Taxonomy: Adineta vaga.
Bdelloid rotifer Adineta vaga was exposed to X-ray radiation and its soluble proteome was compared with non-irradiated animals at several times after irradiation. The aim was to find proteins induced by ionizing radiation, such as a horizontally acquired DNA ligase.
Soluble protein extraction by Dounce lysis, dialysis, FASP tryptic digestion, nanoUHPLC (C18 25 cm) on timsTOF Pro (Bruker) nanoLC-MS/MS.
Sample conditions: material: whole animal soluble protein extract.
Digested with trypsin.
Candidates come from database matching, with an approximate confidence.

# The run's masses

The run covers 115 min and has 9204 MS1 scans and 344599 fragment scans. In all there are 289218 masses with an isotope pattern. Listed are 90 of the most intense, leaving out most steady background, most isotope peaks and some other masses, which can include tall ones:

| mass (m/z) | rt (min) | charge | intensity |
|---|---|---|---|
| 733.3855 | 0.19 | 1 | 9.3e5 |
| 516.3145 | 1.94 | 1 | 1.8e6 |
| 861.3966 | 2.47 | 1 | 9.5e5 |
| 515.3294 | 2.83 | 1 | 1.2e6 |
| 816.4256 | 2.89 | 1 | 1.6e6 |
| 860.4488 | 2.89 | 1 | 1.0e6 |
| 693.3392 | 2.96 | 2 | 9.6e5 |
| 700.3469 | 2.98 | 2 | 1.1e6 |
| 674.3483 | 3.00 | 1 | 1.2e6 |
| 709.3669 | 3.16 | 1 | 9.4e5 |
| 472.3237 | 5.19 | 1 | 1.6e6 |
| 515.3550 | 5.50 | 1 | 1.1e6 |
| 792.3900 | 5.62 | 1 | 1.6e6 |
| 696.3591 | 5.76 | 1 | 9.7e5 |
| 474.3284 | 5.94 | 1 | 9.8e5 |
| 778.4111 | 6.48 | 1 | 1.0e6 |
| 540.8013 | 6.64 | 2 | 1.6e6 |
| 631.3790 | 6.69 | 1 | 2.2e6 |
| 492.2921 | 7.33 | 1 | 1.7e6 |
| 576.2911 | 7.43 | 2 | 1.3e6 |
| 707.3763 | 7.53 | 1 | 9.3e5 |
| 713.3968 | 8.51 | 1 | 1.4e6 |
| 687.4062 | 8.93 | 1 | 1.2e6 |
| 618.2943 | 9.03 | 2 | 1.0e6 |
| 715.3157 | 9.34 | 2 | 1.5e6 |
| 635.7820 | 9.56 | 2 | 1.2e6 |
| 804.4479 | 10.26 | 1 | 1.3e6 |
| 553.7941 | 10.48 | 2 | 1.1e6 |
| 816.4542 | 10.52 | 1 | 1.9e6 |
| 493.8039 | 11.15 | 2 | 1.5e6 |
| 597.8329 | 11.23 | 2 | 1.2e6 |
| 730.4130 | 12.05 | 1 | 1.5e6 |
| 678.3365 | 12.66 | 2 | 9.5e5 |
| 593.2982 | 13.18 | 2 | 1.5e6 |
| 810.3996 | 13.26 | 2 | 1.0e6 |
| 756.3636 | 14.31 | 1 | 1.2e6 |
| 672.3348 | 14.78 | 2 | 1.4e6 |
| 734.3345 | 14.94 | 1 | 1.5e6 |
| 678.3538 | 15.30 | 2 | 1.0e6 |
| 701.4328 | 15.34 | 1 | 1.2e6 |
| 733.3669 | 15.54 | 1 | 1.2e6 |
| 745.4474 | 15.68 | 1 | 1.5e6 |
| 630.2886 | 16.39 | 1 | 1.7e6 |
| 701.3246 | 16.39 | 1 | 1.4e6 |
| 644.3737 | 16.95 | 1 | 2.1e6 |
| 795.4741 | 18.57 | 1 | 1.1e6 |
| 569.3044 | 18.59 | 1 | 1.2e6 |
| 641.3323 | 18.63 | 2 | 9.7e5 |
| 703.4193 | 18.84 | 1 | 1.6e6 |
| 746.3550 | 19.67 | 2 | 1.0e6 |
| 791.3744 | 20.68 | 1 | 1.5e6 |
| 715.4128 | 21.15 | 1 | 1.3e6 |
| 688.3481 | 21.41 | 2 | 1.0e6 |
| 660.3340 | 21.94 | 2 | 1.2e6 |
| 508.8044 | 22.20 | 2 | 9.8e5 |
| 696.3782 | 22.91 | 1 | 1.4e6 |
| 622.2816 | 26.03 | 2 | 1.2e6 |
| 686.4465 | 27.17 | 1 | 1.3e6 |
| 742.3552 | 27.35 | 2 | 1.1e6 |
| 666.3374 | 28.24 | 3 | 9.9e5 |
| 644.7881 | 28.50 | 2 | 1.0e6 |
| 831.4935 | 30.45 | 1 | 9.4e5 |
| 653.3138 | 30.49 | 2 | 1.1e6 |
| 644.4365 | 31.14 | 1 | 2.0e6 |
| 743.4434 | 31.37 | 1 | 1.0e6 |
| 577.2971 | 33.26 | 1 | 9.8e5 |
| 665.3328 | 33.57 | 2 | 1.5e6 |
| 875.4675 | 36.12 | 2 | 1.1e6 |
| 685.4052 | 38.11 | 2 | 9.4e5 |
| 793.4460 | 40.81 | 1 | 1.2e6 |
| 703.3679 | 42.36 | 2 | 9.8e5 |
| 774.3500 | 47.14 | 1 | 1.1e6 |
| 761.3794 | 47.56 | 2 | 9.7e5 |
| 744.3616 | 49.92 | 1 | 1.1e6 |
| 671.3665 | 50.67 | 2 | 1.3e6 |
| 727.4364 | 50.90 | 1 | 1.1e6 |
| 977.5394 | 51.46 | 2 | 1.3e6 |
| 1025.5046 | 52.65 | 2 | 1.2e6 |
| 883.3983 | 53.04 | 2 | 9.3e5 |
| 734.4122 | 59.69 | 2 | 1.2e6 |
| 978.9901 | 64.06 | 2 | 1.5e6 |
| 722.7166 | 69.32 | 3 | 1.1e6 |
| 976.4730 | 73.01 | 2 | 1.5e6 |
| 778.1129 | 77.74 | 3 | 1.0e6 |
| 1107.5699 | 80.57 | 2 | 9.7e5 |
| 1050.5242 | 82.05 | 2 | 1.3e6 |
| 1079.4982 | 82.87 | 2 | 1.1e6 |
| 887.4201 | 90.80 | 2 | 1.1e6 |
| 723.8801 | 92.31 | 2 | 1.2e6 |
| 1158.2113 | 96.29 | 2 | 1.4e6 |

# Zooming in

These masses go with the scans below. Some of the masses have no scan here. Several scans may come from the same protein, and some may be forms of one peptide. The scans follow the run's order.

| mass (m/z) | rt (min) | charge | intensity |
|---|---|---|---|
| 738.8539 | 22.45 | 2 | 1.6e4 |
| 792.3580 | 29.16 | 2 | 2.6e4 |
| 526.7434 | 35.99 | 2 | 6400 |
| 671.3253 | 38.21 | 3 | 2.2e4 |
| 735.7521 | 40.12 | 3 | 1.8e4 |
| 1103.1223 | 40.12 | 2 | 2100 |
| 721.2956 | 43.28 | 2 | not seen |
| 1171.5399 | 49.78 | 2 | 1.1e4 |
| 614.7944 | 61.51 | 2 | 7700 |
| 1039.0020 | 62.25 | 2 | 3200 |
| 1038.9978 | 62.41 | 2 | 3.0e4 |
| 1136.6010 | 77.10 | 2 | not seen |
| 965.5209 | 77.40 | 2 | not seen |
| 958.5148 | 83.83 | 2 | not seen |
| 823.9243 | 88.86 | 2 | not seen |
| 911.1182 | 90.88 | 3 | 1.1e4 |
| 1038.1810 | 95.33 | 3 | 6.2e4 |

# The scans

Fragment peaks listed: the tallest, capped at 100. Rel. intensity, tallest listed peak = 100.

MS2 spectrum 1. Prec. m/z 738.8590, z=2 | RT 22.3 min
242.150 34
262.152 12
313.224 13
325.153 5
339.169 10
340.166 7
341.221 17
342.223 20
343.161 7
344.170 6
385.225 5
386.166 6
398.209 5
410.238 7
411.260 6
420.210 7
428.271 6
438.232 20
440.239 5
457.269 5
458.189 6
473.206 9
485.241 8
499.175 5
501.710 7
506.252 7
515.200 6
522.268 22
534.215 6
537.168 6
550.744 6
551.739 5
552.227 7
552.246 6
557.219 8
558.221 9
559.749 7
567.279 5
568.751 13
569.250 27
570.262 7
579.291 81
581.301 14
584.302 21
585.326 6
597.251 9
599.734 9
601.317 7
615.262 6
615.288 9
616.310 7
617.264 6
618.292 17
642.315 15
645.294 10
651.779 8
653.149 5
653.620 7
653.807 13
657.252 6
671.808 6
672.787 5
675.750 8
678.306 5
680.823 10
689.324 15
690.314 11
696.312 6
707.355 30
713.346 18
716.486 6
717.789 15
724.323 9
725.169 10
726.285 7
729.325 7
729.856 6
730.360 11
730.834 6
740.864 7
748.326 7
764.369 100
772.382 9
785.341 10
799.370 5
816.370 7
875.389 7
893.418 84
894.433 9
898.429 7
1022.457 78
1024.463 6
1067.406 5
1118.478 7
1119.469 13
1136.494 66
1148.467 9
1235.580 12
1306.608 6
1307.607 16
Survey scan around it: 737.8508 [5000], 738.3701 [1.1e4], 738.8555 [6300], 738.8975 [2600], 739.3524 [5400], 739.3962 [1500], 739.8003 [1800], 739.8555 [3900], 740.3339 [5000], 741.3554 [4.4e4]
Ion assignments: 242.150 is b3+, 262.152 is y2+, 313.224 is a4+, 325.153 is int. VNE-H2O, 341.221 is b4+, 343.161 is int. VNE, 438.232 is b5-NH3+, 522.268 is y4+, 559.749 is y10-H2O++, 567.279 is b6-NH3+, 568.751 is y10++, 579.291 is y5+, 584.302 is b6+, 618.292 is y11++, 645.294 is y12-NH3++, 653.807 is y12++, 689.324 is y13++, 690.314 is y6-NH3+, 696.312 is b7-NH3+, 707.355 is y6+, 713.346 is b7+, 729.856 is precursor-H2O++, 730.360 is precursor-H2O++ M+1, 764.369 is y7+, 893.418 is y8+, 898.429 is b9+, 1022.457 is y9+, 1118.478 is y10-H2O+, 1119.469 is y10-NH3+, 1136.494 is y10+, 1235.580 is y11+, 1306.608 is y12+
Hits: {"VAAVNEEGQGPYSR": "99%"}

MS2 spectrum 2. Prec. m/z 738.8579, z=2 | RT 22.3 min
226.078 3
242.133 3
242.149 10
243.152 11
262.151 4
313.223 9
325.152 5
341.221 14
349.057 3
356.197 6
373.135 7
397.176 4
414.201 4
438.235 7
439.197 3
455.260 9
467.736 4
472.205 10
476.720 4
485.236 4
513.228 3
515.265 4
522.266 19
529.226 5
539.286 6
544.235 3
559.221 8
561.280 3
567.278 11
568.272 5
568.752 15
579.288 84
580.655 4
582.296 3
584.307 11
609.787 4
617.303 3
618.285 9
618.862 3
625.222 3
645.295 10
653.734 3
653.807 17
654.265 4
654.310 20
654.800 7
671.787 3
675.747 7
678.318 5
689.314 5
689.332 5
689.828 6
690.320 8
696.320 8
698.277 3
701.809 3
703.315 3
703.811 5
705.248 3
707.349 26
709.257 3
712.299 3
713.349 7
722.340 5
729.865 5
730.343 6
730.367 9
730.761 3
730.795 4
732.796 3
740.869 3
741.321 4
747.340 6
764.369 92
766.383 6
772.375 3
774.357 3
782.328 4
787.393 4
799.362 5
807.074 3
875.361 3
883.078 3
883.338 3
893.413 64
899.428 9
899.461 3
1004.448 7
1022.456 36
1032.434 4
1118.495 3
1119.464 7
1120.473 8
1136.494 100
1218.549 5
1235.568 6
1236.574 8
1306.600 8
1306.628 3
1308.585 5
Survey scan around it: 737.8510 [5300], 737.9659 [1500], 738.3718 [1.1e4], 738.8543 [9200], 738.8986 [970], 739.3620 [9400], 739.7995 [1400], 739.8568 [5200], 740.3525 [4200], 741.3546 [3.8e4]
Same precursor as scan 1 and at about the same time. Shared peaks include scan 1's y9+, y10+, y10++, y11+, y11++, y12+, y12++ and y13++.
Ion assignments: 242.149 is b3+, 262.151 is y2+, 313.223 is a4+, 341.221 is b4+, 373.135 is int. NEE, 414.201 is int. AVNE, 438.235 is b5-NH3+, 455.260 is b5+, 472.205 is int. VNEE, 522.266 is y4+, 561.280 is y5-H2O+, 567.278 is b6-NH3+, 568.752 is y10++, 579.288 is y5+, 584.307 is b6+, 618.285 is y11++, 645.295 is y12-NH3++, 653.807 is y12++, 654.310 is y12++ M+1, 689.332 is y13++, 689.828 is y13++ M+1, 690.320 is y6-NH3+, 696.320 is b7-NH3+, 707.349 is y6+, 713.349 is b7+, 729.865 is precursor-H2O++, 730.343 is precursor-NH3++, 747.340 is y7-NH3+, 764.369 is y7+, 893.413 is y8+, 1004.448 is y9-H2O+, 1022.456 is y9+, 1118.495 is y10-H2O+, 1119.464 is y10-NH3+, 1120.473 is y10-NH3+ M+1, 1136.494 is y10+, 1218.549 is y11-NH3+, 1235.568 is y11+, 1236.574 is y11+ M+1, 1306.600 is y12+
Hits: {"VAAVNEEGQGPYSR": "99%"}

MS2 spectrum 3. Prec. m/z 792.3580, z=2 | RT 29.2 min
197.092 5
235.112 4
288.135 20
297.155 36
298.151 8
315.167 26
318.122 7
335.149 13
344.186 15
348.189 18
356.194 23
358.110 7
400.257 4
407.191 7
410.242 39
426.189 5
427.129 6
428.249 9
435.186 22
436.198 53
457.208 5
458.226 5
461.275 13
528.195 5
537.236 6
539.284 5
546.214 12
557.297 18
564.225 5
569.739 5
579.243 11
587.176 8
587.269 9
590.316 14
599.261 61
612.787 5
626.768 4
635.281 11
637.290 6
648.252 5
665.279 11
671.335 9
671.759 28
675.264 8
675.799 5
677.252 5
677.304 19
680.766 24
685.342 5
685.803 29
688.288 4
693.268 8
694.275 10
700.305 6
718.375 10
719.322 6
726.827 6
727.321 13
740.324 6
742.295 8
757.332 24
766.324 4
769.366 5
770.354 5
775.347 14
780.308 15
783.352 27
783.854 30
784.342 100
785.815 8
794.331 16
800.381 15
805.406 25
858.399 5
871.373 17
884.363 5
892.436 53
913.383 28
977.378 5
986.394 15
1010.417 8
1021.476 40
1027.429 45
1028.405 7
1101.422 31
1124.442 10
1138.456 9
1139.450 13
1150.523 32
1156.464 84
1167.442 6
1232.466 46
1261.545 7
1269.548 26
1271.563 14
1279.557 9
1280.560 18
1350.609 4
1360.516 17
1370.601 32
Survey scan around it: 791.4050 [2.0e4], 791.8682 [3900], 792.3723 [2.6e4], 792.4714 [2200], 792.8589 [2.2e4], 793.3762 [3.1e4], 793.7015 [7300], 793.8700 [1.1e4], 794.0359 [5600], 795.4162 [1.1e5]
Ion assignments: none
Hits: no peptide assigned

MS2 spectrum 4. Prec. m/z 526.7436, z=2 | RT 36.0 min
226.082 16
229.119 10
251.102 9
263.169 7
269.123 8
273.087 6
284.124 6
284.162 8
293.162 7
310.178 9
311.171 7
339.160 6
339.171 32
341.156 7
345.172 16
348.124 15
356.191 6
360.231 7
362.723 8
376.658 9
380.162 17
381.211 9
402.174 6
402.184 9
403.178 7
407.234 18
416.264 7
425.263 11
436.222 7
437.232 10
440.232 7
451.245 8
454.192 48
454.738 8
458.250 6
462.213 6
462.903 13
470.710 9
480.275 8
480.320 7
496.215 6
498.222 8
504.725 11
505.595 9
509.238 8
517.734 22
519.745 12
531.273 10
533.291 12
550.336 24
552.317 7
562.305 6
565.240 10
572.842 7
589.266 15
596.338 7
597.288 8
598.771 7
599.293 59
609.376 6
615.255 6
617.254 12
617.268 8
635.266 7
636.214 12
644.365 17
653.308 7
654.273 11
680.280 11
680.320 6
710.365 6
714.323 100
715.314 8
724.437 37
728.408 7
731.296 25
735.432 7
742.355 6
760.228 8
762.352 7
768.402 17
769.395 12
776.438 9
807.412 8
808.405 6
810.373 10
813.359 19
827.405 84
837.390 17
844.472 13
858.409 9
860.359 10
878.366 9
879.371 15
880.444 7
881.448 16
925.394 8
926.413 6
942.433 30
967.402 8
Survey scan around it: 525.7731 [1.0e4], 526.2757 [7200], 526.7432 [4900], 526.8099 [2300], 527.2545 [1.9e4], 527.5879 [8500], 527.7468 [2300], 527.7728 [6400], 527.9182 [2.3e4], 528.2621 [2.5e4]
Ion assignments: 226.082 is b2+, 311.171 is a3+, 339.171 is b3+, 454.192 is b4+, 517.734 is precursor-H2O++, 599.293 is y4+, 617.254 is b5+, 714.323 is y5+, 731.296 is b6+, 810.373 is y6-NH3+, 827.405 is y6+, 860.359 is b7-H2O+, 878.366 is b7+
Hits: {"QD(-18.01)IDYNFR": "65%"}

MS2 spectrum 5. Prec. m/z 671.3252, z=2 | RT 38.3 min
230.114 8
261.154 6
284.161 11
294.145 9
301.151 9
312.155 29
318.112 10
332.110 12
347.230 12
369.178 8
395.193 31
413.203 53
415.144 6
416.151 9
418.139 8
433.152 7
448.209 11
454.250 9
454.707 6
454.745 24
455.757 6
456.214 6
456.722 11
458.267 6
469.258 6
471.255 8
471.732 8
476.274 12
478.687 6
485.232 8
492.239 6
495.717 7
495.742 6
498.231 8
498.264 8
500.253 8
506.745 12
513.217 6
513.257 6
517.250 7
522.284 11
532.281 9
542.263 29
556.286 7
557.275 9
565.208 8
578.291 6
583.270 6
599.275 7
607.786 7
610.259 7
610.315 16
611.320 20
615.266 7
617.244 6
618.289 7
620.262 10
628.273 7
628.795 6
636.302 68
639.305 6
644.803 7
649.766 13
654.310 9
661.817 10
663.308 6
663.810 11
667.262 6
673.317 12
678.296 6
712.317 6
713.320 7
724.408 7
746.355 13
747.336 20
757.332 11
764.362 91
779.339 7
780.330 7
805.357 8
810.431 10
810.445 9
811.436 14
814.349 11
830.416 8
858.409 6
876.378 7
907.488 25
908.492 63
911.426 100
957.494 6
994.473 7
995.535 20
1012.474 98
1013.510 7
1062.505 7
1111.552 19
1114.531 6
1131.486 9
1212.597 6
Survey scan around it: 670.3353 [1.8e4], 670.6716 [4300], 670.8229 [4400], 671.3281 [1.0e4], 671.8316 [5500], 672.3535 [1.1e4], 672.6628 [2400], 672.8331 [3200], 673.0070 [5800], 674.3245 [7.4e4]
Ion assignments: 312.155 is b3-H2O+, 347.230 is y3+, 413.203 is b4-H2O+, 418.139 is int. QC(+57.02)E, 456.214 is y7++, 458.267 is y4-H2O+, 476.274 is y4+, 498.231 is y8-NH3++, 506.745 is y8++, 556.286 is y9++, 565.208 is int. FQC(+57.02)E, 578.291 is b5+, 618.289 is y5-H2O+, 636.302 is y5+, 746.355 is y6-H2O+, 747.336 is y6-NH3+, 764.362 is y6+, 911.426 is y7+, 994.473 is y8-H2O+, 1012.474 is y8+, 1111.552 is y9+, 1212.597 is y10+
Hits: {"ETVTFQC(+57.02)EISK": "99%"}

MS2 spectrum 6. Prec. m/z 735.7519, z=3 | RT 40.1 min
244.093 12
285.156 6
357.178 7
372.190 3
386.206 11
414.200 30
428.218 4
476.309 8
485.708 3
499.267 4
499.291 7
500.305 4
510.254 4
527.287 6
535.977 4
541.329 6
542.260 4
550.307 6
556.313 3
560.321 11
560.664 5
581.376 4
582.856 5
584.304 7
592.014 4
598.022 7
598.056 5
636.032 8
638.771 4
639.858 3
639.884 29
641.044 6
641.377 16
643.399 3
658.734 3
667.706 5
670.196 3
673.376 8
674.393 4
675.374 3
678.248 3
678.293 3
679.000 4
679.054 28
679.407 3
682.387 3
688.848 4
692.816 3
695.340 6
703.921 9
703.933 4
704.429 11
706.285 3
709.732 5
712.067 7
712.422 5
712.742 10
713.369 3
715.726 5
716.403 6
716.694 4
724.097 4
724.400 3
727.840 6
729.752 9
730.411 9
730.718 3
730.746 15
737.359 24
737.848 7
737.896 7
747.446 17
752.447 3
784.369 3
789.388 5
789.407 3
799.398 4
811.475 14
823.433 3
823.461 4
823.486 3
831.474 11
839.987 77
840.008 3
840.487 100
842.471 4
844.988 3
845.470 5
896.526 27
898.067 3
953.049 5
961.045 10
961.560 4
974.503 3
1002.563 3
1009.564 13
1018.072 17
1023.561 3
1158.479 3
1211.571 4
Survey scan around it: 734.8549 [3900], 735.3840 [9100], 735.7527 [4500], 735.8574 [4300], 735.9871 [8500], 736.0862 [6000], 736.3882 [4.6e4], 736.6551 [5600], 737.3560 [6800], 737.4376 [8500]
Ion assignments: 285.156 is b3+, 357.178 is int. NEL, 386.206 is a4+, 414.200 is b4+, 428.218 is int. ELGQ, 476.309 is y8++, 499.291 is a5+, 510.254 is b5-NH3+, 527.287 is b5+, 556.313 is a6+, 581.376 is y5+, 584.304 is b6+, 639.884 is y11++, 679.054 is y18+++, 695.340 is b7-NH3+, 703.933 is y12++, 729.752 is precursor-H2O+++, 747.446 is y13++, 799.398 is b8+, 811.475 is y14++, 831.474 is y15-NH3++, 839.987 is y15++, 840.487 is y15++ M+1, 896.526 is y16++, 961.045 is y17++, 1009.564 is y18-NH3++, 1018.072 is y18++
Hits: {"AVNELGQSKPTELTRPVIPR": "99%"}

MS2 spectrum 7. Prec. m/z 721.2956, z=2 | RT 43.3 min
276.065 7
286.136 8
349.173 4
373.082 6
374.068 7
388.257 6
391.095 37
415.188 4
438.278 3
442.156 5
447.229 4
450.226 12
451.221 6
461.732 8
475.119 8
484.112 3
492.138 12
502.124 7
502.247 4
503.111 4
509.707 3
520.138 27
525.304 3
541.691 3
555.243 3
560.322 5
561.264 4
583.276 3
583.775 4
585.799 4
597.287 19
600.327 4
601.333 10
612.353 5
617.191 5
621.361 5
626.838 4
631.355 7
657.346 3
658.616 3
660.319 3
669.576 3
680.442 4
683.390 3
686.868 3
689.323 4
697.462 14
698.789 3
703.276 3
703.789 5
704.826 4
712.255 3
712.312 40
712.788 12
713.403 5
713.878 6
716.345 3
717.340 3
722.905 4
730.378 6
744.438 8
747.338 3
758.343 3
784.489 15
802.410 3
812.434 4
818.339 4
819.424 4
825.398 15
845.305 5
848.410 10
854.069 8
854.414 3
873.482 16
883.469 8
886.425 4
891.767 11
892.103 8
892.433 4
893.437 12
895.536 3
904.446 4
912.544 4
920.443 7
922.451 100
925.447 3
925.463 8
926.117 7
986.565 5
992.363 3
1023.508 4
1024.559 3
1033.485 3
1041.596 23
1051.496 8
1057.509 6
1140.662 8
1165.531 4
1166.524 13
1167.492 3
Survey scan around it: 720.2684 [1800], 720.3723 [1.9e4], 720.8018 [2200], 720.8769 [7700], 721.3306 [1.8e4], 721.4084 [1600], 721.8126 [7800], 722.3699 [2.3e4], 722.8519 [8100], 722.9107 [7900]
Ion assignments: 276.065 is b2+, 349.173 is y3+, 373.082 is b3-H2O+, 391.095 is b3+, 450.226 is y4+, 461.732 is y8++, 492.138 is a4+, 502.124 is b4-H2O+, 520.138 is b4+, 583.775 is y10++, 597.287 is y5+, 617.191 is b5+, 712.255 is b6-H2O+, 712.312 is y6+, 712.788 is precursor-NH3++, 825.398 is y7+, 845.305 is b7+, 904.446 is y8-H2O+, 922.451 is y8+, 992.363 is b8+, 1033.485 is y9-H2O+, 1051.496 is y9+, 1166.524 is y10+
Hits: {"C(+57.02)DDEPIDFTDSK": "99%"}

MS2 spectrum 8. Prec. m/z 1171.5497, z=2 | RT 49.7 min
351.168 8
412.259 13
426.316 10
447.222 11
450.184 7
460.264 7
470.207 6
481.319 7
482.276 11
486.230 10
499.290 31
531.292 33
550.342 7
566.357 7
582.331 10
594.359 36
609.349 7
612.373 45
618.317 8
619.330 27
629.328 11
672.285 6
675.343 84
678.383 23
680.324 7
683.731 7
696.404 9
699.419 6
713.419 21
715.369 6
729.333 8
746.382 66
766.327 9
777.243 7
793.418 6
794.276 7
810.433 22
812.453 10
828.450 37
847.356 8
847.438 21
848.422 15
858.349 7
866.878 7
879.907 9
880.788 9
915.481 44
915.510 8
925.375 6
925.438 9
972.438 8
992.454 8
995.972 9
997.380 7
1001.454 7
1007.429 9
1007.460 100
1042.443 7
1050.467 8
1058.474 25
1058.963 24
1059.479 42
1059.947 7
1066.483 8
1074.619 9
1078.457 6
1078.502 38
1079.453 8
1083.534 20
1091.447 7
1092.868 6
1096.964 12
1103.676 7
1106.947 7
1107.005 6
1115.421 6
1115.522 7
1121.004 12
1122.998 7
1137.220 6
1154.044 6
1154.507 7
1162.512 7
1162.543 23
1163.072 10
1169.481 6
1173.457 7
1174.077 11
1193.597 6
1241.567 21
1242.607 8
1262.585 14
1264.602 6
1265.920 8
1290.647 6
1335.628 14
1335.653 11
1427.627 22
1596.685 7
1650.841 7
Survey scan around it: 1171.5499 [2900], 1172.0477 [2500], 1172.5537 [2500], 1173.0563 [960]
Ion assignments: none
Hits: no reliable match

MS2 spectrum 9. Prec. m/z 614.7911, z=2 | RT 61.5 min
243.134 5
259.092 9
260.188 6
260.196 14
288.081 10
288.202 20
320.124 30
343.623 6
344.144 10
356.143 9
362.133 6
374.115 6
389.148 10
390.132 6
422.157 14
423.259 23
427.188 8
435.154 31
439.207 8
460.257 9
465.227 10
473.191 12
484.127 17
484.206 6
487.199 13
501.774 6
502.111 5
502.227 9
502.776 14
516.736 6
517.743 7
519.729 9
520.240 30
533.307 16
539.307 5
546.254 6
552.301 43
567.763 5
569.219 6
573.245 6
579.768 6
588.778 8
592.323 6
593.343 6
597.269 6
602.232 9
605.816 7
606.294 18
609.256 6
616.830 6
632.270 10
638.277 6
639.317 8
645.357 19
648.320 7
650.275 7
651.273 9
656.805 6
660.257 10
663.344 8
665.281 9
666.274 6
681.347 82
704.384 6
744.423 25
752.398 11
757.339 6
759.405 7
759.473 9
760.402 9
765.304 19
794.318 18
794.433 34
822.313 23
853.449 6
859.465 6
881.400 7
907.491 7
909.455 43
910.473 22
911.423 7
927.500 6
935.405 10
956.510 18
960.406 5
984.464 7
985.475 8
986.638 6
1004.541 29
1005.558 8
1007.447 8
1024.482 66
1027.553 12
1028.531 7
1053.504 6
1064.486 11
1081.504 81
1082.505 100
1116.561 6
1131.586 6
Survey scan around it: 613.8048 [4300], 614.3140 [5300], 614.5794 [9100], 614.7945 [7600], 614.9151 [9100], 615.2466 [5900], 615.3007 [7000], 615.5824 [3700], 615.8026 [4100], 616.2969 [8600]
Ion assignments: 260.196 is y2+, 288.081 is int. GDD, 320.124 is b3+, 344.144 is int. DDI, 422.157 is int. EEY, 423.259 is y3+, 435.154 is b4+, 473.191 is int. DDIE, 487.199 is int. DIEE, 552.301 is y4+, 681.347 is y5+, 794.433 is y6+, 909.455 is y7+, 1007.447 is y8-NH3+, 1024.482 is y8+, 1064.486 is y9-NH3+, 1081.504 is y9+, 1082.505 is y9+ M+1
Hits: {"FGDDIEEYIK": "99%"}

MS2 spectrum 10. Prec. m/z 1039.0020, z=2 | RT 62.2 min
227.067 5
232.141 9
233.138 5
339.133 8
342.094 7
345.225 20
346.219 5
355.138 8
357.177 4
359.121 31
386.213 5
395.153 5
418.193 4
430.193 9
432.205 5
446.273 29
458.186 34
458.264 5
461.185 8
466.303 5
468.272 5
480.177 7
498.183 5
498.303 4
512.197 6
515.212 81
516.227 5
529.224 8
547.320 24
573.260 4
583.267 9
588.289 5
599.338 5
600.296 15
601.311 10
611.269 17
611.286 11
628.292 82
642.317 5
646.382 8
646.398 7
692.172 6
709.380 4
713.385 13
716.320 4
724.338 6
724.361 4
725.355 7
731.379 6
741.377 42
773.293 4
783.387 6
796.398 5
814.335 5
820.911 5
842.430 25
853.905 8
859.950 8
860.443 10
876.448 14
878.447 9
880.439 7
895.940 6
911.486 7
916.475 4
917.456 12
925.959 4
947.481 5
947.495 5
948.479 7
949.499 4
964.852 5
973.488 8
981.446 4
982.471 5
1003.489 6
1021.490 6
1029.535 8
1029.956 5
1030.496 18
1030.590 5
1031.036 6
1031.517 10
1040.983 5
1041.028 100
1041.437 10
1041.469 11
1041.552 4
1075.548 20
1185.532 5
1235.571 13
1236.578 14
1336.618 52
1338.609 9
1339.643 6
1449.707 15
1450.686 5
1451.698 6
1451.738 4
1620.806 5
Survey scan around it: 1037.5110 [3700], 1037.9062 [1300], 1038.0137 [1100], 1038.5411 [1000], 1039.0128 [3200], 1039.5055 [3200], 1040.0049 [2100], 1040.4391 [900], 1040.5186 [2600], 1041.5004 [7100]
Ion assignments: 232.141 is y2+, 345.225 is y3+, 430.193 is a4+, 446.273 is y4+, 458.186 is b4+, 461.185 is int. TC(+57.02)QA, 498.183 is b5-NH3+, 515.212 is b5+, 547.320 is y5+, 600.296 is a6+, 611.269 is b6-NH3+, 628.292 is b6+, 646.382 is y6+, 713.385 is a7+, 724.361 is b7-NH3+, 725.355 is y13++, 741.377 is b7+, 842.430 is b8+, 876.448 is y8+, 947.481 is y9+, 1030.496 is precursor-NH3++, 1075.548 is y10+, 1235.571 is y11+, 1236.578 is y11+ M+1, 1336.618 is y12+, 1449.707 is y13+
Hits: {"NDDIGIITC(+57.02)QADDVTTIGR": "99%"}

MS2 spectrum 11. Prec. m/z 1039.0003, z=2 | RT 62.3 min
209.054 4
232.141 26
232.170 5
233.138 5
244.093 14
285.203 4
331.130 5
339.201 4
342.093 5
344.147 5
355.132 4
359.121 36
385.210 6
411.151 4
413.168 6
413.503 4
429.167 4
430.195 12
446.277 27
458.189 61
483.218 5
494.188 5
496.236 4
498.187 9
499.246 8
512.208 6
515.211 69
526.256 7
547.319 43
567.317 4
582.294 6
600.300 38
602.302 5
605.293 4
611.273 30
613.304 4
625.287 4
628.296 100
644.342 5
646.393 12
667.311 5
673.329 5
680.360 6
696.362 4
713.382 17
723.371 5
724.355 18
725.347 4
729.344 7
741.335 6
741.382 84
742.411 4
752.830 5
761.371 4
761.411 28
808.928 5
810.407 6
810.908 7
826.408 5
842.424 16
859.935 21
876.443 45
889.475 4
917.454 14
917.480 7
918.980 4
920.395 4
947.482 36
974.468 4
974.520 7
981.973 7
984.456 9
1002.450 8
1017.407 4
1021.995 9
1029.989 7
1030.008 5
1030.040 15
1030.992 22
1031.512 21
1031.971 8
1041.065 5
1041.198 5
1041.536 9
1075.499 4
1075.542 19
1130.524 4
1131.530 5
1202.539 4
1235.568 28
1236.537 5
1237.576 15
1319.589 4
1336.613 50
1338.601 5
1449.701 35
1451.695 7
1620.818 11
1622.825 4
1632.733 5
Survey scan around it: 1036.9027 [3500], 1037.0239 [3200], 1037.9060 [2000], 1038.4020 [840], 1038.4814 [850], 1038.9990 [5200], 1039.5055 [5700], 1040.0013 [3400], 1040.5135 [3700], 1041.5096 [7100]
The same precursor as scan 10 and at about the same time. Shared peaks include that scan's y6+, y8+, y9+, y10+, y11+, y12+, y13+ and y13++.
Ion assignments: 232.141 is y2+, 344.147 is int. DDI, 430.195 is a4+, 446.277 is y4+, 458.189 is b4+, 498.187 is b5-NH3+, 515.211 is b5+, 547.319 is y5+, 600.300 is a6+, 611.273 is b6-NH3+, 628.296 is b6+, 646.393 is y6+, 713.382 is a7+, 723.371 is b7-H2O+, 724.355 is b7-NH3+, 725.347 is y13++, 741.382 is b7+, 761.411 is y7+, 810.407 is y15++, 810.908 is y15++ M+1, 842.424 is b8+, 876.443 is y8+, 947.482 is y9+, 974.468 is a9+, 981.973 is y18++, 984.456 is b9-H2O+, 1002.450 is b9+, 1029.989 is precursor-H2O++, 1075.542 is y10+, 1130.524 is b10+, 1131.530 is b10+ M+1, 1235.568 is y11+, 1319.589 is y12-NH3+, 1336.613 is y12+, 1449.701 is y13+
Hits: {"NDDIGIITC(+57.02)QADDVTTIGR": "99%"}

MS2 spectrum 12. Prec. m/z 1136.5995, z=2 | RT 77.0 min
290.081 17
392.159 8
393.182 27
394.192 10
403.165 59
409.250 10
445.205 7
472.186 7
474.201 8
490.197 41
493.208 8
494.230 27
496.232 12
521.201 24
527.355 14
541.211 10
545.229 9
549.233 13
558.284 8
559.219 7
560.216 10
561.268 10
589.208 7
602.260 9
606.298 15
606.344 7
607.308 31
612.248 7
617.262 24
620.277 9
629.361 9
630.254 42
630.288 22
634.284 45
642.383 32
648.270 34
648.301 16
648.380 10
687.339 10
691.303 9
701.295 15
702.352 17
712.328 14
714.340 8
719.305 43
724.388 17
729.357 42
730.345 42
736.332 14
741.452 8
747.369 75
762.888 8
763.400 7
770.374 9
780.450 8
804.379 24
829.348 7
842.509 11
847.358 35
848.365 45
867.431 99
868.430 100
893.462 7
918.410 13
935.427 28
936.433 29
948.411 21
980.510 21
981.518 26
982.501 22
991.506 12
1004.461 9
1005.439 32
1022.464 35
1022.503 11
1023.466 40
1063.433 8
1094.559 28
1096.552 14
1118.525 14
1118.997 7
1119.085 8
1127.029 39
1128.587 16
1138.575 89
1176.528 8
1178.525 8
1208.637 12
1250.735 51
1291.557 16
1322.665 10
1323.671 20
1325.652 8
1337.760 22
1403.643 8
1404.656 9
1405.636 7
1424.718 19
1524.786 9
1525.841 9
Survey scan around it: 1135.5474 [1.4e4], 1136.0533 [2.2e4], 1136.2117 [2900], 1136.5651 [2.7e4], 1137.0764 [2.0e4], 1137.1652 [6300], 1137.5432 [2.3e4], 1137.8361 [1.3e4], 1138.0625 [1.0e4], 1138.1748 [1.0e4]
Ion assignments: 527.355 is y5+, 561.268 is b5+, 630.288 is b6-H2O+, 642.383 is y6+, 648.301 is b6+, 729.357 is b7-H2O+, 730.345 is b7-NH3+, 741.452 is y7+, 747.369 is b7+, 804.379 is b8+, 842.509 is y8+, 918.410 is b9-NH3+, 935.427 is b9+, 936.433 is b9+ M+1, 1004.461 is b10-H2O+, 1005.439 is b10-NH3+, 1022.464 is b10+, 1023.466 is b10+ M+1, 1250.735 is y12+, 1337.760 is y13+, 1525.841 is y15+
Hits: {"VFAENSVGMSPPLTTVDPIVAK": "90%"}
Likely co-fragmented peptide: C(+57.02)ELSSAAQTDINLPYLTMDK/2 at m/z 1135.54, with 290.081 is b2+, 393.182 is y3+, 403.165 is b3+, 490.197 is b4+, 494.230 is y4+, 648.270 is b6+, 719.305 is b7+, 770.374 is y6+, 847.358 is b8+, 867.431 is y7+, 948.411 is b9+, 980.510 is y8+, 1063.433 is b10+, 1094.559 is y9+, 1176.528 is b11+, 1322.665 is y11+, 1403.643 is b13+

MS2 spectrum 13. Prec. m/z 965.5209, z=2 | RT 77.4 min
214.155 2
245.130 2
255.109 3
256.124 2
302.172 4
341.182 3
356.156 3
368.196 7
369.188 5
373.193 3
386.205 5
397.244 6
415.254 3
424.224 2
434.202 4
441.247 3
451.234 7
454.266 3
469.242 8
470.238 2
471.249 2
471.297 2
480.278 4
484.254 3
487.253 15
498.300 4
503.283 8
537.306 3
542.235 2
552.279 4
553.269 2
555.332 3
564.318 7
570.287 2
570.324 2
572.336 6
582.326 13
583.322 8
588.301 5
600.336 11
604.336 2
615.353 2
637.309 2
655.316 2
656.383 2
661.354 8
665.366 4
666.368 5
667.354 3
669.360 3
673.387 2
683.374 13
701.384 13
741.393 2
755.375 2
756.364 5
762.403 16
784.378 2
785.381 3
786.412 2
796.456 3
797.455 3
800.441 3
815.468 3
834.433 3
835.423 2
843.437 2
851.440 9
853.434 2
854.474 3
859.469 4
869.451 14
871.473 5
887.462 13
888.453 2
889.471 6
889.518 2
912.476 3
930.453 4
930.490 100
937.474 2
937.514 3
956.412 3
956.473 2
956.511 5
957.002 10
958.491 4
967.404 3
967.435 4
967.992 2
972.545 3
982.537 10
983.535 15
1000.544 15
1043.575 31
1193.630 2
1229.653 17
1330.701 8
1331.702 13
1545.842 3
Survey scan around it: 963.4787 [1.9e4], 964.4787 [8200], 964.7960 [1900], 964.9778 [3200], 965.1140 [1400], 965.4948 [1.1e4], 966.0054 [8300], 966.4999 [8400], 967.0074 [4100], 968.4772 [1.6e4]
Ion assignments: none
Hits: no confident match

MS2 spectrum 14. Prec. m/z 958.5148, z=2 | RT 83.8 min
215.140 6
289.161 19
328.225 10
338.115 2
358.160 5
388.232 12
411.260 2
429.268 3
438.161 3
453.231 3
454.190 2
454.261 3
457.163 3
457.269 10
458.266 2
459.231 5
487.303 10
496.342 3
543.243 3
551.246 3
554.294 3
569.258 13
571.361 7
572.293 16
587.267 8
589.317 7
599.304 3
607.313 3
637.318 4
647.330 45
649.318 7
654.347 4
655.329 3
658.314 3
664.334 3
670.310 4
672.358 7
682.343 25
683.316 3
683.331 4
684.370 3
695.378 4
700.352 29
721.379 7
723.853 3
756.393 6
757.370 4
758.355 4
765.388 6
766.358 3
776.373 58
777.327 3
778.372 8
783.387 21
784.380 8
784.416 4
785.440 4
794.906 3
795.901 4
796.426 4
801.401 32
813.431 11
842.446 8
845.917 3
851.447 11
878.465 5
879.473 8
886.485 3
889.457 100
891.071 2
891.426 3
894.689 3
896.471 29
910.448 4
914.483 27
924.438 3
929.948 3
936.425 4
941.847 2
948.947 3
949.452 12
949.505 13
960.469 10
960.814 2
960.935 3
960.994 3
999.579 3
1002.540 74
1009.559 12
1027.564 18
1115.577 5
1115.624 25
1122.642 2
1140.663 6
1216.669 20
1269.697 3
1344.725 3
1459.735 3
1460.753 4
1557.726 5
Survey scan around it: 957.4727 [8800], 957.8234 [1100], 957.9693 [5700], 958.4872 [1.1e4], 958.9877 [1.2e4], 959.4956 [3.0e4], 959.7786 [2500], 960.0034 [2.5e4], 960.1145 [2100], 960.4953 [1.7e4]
Ion assignments: 215.140 is b2+, 289.161 is y2+, 328.225 is b3+, 358.160 is int. LED, 388.232 is y3+, 429.268 is a4+, 457.269 is b4+, 487.303 is y4+, 572.293 is b5+, 647.330 is y5+, 672.358 is a6+, 682.343 is b6-H2O+, 683.331 is b6-NH3+, 700.352 is b6+, 721.379 is y12-H2O++, 758.355 is y6-H2O+, 776.373 is y6+, 783.387 is b7-H2O+, 784.380 is b7-NH3+, 794.906 is y13++, 801.401 is b7+, 842.446 is y14-H2O++, 851.447 is y14++, 886.485 is a8+, 889.457 is y7+, 896.471 is b8-H2O+, 914.483 is b8+, 949.505 is precursor-H2O++, 999.579 is a9+, 1002.540 is y8+, 1009.559 is b9-H2O+, 1027.564 is b9+, 1115.624 is y9+, 1122.642 is b10-H2O+, 1140.663 is b10+, 1216.669 is y10+, 1269.697 is b11+, 1344.725 is y11+
Hits: {"TILEDQTLILEC(+57.02)VVNR": "99%"}

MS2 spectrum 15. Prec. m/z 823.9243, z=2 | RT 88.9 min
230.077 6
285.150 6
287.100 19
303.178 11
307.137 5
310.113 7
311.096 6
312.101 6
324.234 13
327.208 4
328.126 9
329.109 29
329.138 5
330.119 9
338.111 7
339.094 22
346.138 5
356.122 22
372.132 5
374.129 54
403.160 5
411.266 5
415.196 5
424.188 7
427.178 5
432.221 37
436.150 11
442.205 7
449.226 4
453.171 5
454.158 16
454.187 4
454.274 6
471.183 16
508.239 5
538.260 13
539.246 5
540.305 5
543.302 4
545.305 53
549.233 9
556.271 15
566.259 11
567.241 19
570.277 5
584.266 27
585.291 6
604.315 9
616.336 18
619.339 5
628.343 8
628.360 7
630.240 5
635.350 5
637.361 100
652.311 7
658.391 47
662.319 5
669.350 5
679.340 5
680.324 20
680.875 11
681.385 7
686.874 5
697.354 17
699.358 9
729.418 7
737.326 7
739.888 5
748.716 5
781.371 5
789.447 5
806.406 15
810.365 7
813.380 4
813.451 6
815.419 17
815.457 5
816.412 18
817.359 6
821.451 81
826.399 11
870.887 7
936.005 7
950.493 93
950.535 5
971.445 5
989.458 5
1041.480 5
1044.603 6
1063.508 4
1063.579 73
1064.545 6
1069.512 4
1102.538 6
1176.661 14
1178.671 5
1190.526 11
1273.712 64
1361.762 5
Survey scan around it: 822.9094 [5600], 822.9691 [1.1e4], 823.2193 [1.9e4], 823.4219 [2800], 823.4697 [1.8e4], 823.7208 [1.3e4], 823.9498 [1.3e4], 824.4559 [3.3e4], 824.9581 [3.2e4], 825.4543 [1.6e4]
Ion assignments: 230.077 is b2+, 287.100 is b3+, 303.178 is y2+, 346.138 is a4+, 356.122 is b4-H2O+, 374.129 is b4+, 415.196 is y3-NH3+, 432.221 is y3+, 453.171 is b5-H2O+, 454.158 is b5-NH3+, 471.183 is b5+, 545.305 is y4+, 556.271 is a6+, 566.259 is b6-H2O+, 567.241 is b6-NH3+, 584.266 is b6+, 616.336 is int. PIIEY, 628.360 is y10-H2O++, 637.361 is y10++, 658.391 is y5+, 679.340 is b7-H2O+, 680.324 is b7-NH3+, 680.875 is y11++, 697.354 is b7+, 729.418 is int. PIIEYI, 815.419 is precursor-NH3++, 821.451 is y6+, 826.399 is b8+, 950.493 is y7+, 971.445 is b9-H2O+, 989.458 is b9+, 1063.579 is y8+, 1102.538 is b10+, 1176.661 is y9+, 1273.712 is y10+
Hits: {"DNGSPIIEYILEQR": "99%"}

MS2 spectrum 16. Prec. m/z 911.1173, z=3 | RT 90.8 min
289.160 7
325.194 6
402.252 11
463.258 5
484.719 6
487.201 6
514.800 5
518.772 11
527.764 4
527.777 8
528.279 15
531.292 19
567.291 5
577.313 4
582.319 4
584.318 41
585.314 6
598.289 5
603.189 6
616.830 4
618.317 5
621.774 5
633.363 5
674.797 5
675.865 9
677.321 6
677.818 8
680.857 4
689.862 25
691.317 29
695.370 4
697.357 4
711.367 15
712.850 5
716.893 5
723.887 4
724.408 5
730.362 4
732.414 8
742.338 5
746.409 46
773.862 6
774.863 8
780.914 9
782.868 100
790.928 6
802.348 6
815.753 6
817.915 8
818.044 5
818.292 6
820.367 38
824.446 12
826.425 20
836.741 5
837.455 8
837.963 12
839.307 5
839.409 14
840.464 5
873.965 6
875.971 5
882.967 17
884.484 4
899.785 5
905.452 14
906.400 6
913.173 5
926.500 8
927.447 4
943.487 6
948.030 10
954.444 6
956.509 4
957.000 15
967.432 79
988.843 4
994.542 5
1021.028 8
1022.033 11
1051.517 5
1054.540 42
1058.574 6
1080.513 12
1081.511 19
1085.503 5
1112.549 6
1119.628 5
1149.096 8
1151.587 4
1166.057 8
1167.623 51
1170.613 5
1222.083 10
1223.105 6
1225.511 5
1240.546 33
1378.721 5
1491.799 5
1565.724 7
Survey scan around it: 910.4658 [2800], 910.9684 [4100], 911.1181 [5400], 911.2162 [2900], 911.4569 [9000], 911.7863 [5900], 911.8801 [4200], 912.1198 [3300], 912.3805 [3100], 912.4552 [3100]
Ion assignments: 289.160 is y2+, 402.252 is y3+, 463.258 is b8++, 518.772 is b9-H2O++, 527.777 is b9++, 531.292 is y4+, 584.318 is b10++, 598.289 is b5+, 677.321 is y10++, 677.818 is y10++ M+1, 680.857 is b12-H2O++, 689.862 is b12++, 691.317 is y5+, 711.367 is b6+, 746.409 is b13++, 773.862 is y12-H2O++, 782.868 is y12++, 802.348 is y6-H2O+, 817.915 is b14-NH3++, 820.367 is y6+, 824.446 is b7+, 826.425 is b14++, 839.409 is y13++, 873.965 is b15-H2O++, 882.967 is b15++, 905.452 is precursor-NH3+++, 954.444 is y15++, 956.509 is b16++, 967.432 is y7+, 1021.028 is b17++, 1054.540 is b9+, 1080.513 is y8+, 1167.623 is b10+, 1222.083 is b20++, 1240.546 is y9+, 1378.721 is b12+, 1491.799 is b13+
Hits: {"KPEDQILTELPNIC(+57.02)LFEC(+57.02)ELNR": "99%"}

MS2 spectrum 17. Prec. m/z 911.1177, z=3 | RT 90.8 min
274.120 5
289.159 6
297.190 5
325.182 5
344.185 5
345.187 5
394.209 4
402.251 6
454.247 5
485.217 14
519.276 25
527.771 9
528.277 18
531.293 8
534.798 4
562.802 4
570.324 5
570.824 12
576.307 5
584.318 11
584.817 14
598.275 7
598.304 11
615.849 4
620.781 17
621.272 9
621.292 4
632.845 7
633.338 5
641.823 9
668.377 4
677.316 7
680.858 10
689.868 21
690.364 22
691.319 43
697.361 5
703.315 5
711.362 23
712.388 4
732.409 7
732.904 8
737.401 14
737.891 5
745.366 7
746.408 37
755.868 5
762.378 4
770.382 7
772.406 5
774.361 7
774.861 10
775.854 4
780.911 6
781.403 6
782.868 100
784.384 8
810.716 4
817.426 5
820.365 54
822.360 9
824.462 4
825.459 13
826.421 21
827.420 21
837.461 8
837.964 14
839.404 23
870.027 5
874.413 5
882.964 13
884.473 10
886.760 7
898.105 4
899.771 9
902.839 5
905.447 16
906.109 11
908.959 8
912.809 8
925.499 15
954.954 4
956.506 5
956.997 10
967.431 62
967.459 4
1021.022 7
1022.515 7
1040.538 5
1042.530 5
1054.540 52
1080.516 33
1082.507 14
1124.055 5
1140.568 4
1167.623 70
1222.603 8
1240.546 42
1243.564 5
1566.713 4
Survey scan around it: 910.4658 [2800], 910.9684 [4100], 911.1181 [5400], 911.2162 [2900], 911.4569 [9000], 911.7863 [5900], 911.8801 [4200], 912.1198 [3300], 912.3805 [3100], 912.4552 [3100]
The same precursor as scan 16 and at about the same time. The peaks in common include scan 16's y5+, y6+, y7+, y8+, y9+, y10++, y12++ and y13++.
Ion assignments: 274.120 is int. IC(+57.02), 289.159 is y2+, 402.251 is y3+, 454.247 is b8-H2O++, 485.217 is int. PNIC(+57.02), 527.771 is b9++, 531.293 is y4+, 584.318 is b10++, 584.817 is b10++ M+1, 598.275 is b5+, 598.304 is int. PNIC(+57.02)L, 620.781 is y9++, 632.845 is b11++, 677.316 is y10++, 680.858 is b12-H2O++, 689.868 is b12++, 690.364 is b12++ M+1, 691.319 is y5+, 711.362 is b6+, 737.401 is b13-H2O++, 737.891 is b13-NH3++, 745.366 is int. PNIC(+57.02)LF, 746.408 is b13++, 774.361 is y12-NH3++, 774.861 is y12-NH3++ M+1, 782.868 is y12++, 817.426 is b14-H2O++, 820.365 is y6+, 824.462 is b7+, 826.421 is b14++, 839.404 is y13++, 882.964 is b15++, 905.447 is precursor-NH3+++, 925.499 is b8+, 956.506 is b16++, 967.431 is y7+, 1021.022 is b17++, 1054.540 is b9+, 1080.516 is y8+, 1167.623 is b10+, 1240.546 is y9+
Hits: {"KPEDQILTELPNIC(+57.02)LFEC(+57.02)ELNR": "99%"}

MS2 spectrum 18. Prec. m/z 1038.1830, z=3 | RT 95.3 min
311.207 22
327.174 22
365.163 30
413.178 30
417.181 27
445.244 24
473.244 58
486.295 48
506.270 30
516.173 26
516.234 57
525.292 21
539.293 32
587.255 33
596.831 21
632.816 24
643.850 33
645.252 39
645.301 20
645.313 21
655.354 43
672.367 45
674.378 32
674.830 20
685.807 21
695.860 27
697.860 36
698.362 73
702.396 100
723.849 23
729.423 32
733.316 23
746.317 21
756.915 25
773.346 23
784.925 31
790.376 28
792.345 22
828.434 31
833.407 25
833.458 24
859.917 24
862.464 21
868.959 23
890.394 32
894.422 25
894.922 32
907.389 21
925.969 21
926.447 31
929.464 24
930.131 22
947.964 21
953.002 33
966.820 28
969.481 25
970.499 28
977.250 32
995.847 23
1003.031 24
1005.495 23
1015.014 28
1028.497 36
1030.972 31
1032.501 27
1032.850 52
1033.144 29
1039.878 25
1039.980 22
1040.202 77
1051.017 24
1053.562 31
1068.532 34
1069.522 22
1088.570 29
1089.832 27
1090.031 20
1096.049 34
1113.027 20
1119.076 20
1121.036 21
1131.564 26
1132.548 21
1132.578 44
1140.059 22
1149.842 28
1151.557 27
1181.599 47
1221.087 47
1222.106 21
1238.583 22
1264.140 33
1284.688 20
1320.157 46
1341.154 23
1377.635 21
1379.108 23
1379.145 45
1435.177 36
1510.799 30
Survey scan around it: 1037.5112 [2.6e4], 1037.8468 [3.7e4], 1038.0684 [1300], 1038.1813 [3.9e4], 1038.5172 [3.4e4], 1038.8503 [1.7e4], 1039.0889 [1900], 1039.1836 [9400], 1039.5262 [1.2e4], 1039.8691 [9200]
Ion assignments: 486.295 is y4+, 506.270 is b5+, 596.831 is b11++, 655.354 is y5-NH3+, 672.367 is y5+, 697.860 is b13++, 702.396 is b7+, 859.917 is y14++, 925.969 is b17++, 969.481 is b18++, 1032.501 is precursor-NH3+++, 1221.087 is b22++, 1377.635 is y11+, 1435.177 is b25++
Hits: {"TVPHAPVPFFVSDIDIS(+27.99)SC(+57.02)TLEWEIPK": "20%", "TVPHAPVPFFVSDIDISSC(+57.02)TLEWEIPK(+27.99)": "10%", "TVPHAPVPFFVSDIDISS(+27.99)C(+57.02)TLEWEIPK": "5%"}

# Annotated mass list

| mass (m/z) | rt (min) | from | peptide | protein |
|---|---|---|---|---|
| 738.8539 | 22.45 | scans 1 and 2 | VAAVNEEGQGPYSR | Uncharacterized protein (A0A814VI71) |
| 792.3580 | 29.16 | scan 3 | unlabelled | - |
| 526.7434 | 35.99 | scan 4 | QD(-18.01)IDYNFR (uncertain) | Uncharacterized protein (A0A814VI71), if the peptide is right |
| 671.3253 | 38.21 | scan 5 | ETVTFQC(+57.02)EISK | Uncharacterized protein (A0A814VI71) |
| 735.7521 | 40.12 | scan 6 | AVNELGQSKPTELTRPVIPR | Uncharacterized protein (A0A814VI71) |
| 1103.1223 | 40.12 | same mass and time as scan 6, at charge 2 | AVNELGQSKPTELTRPVIPR | Uncharacterized protein (A0A814VI71) |
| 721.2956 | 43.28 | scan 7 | C(+57.02)DDEPIDFTDSK | Uncharacterized protein (A0A814VI71) |
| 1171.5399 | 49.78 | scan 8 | unlabelled | - |
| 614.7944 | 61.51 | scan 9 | FGDDIEEYIK | Uncharacterized protein (A0A814VI71) |
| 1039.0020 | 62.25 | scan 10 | NDDIGIITC(+57.02)QADDVTTIGR | Uncharacterized protein (A0A814VI71) |
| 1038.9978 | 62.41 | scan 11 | NDDIGIITC(+57.02)QADDVTTIGR | Uncharacterized protein (A0A814VI71) |
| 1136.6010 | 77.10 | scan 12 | VFAENSVGMSPPLTTVDPIVAK | Uncharacterized protein (A0A814VI71) |
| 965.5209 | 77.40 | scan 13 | unlabelled | - |
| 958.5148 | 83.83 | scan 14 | TILEDQTLILEC(+57.02)VVNR | Uncharacterized protein (A0A814VI71) |
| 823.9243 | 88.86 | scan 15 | DNGSPIIEYILEQR | Uncharacterized protein (A0A814VI71) |
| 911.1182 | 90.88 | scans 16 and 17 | KPEDQILTELPNIC(+57.02)LFEC(+57.02)ELNR | Uncharacterized protein (A0A814VI71) |
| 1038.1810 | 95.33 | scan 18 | TVPHAPVPFFVSDIDIS(+27.99)SC(+57.02)TLEWEIPK (only a guess) | Uncharacterized protein (A0A814VI71), if the peptide is right |

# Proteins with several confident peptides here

- Scans 1, 2, 5, 6, 7, 9, 10, 11, 12, 14, 15, 16 and 17: 10 peptides of Uncharacterized protein (IZO911_LOCUS27891, A0A814VI71, Adineta steineri). These scans cover residues 13369-13380, 13545-13555, 13640-13655, 13793-13811, 13824-13845, 14659-14672, 14712-14725, 15260-15279, 15360-15381 and 16441-16450 of its 16453 residues. Scans 4 and 18 may belong here too.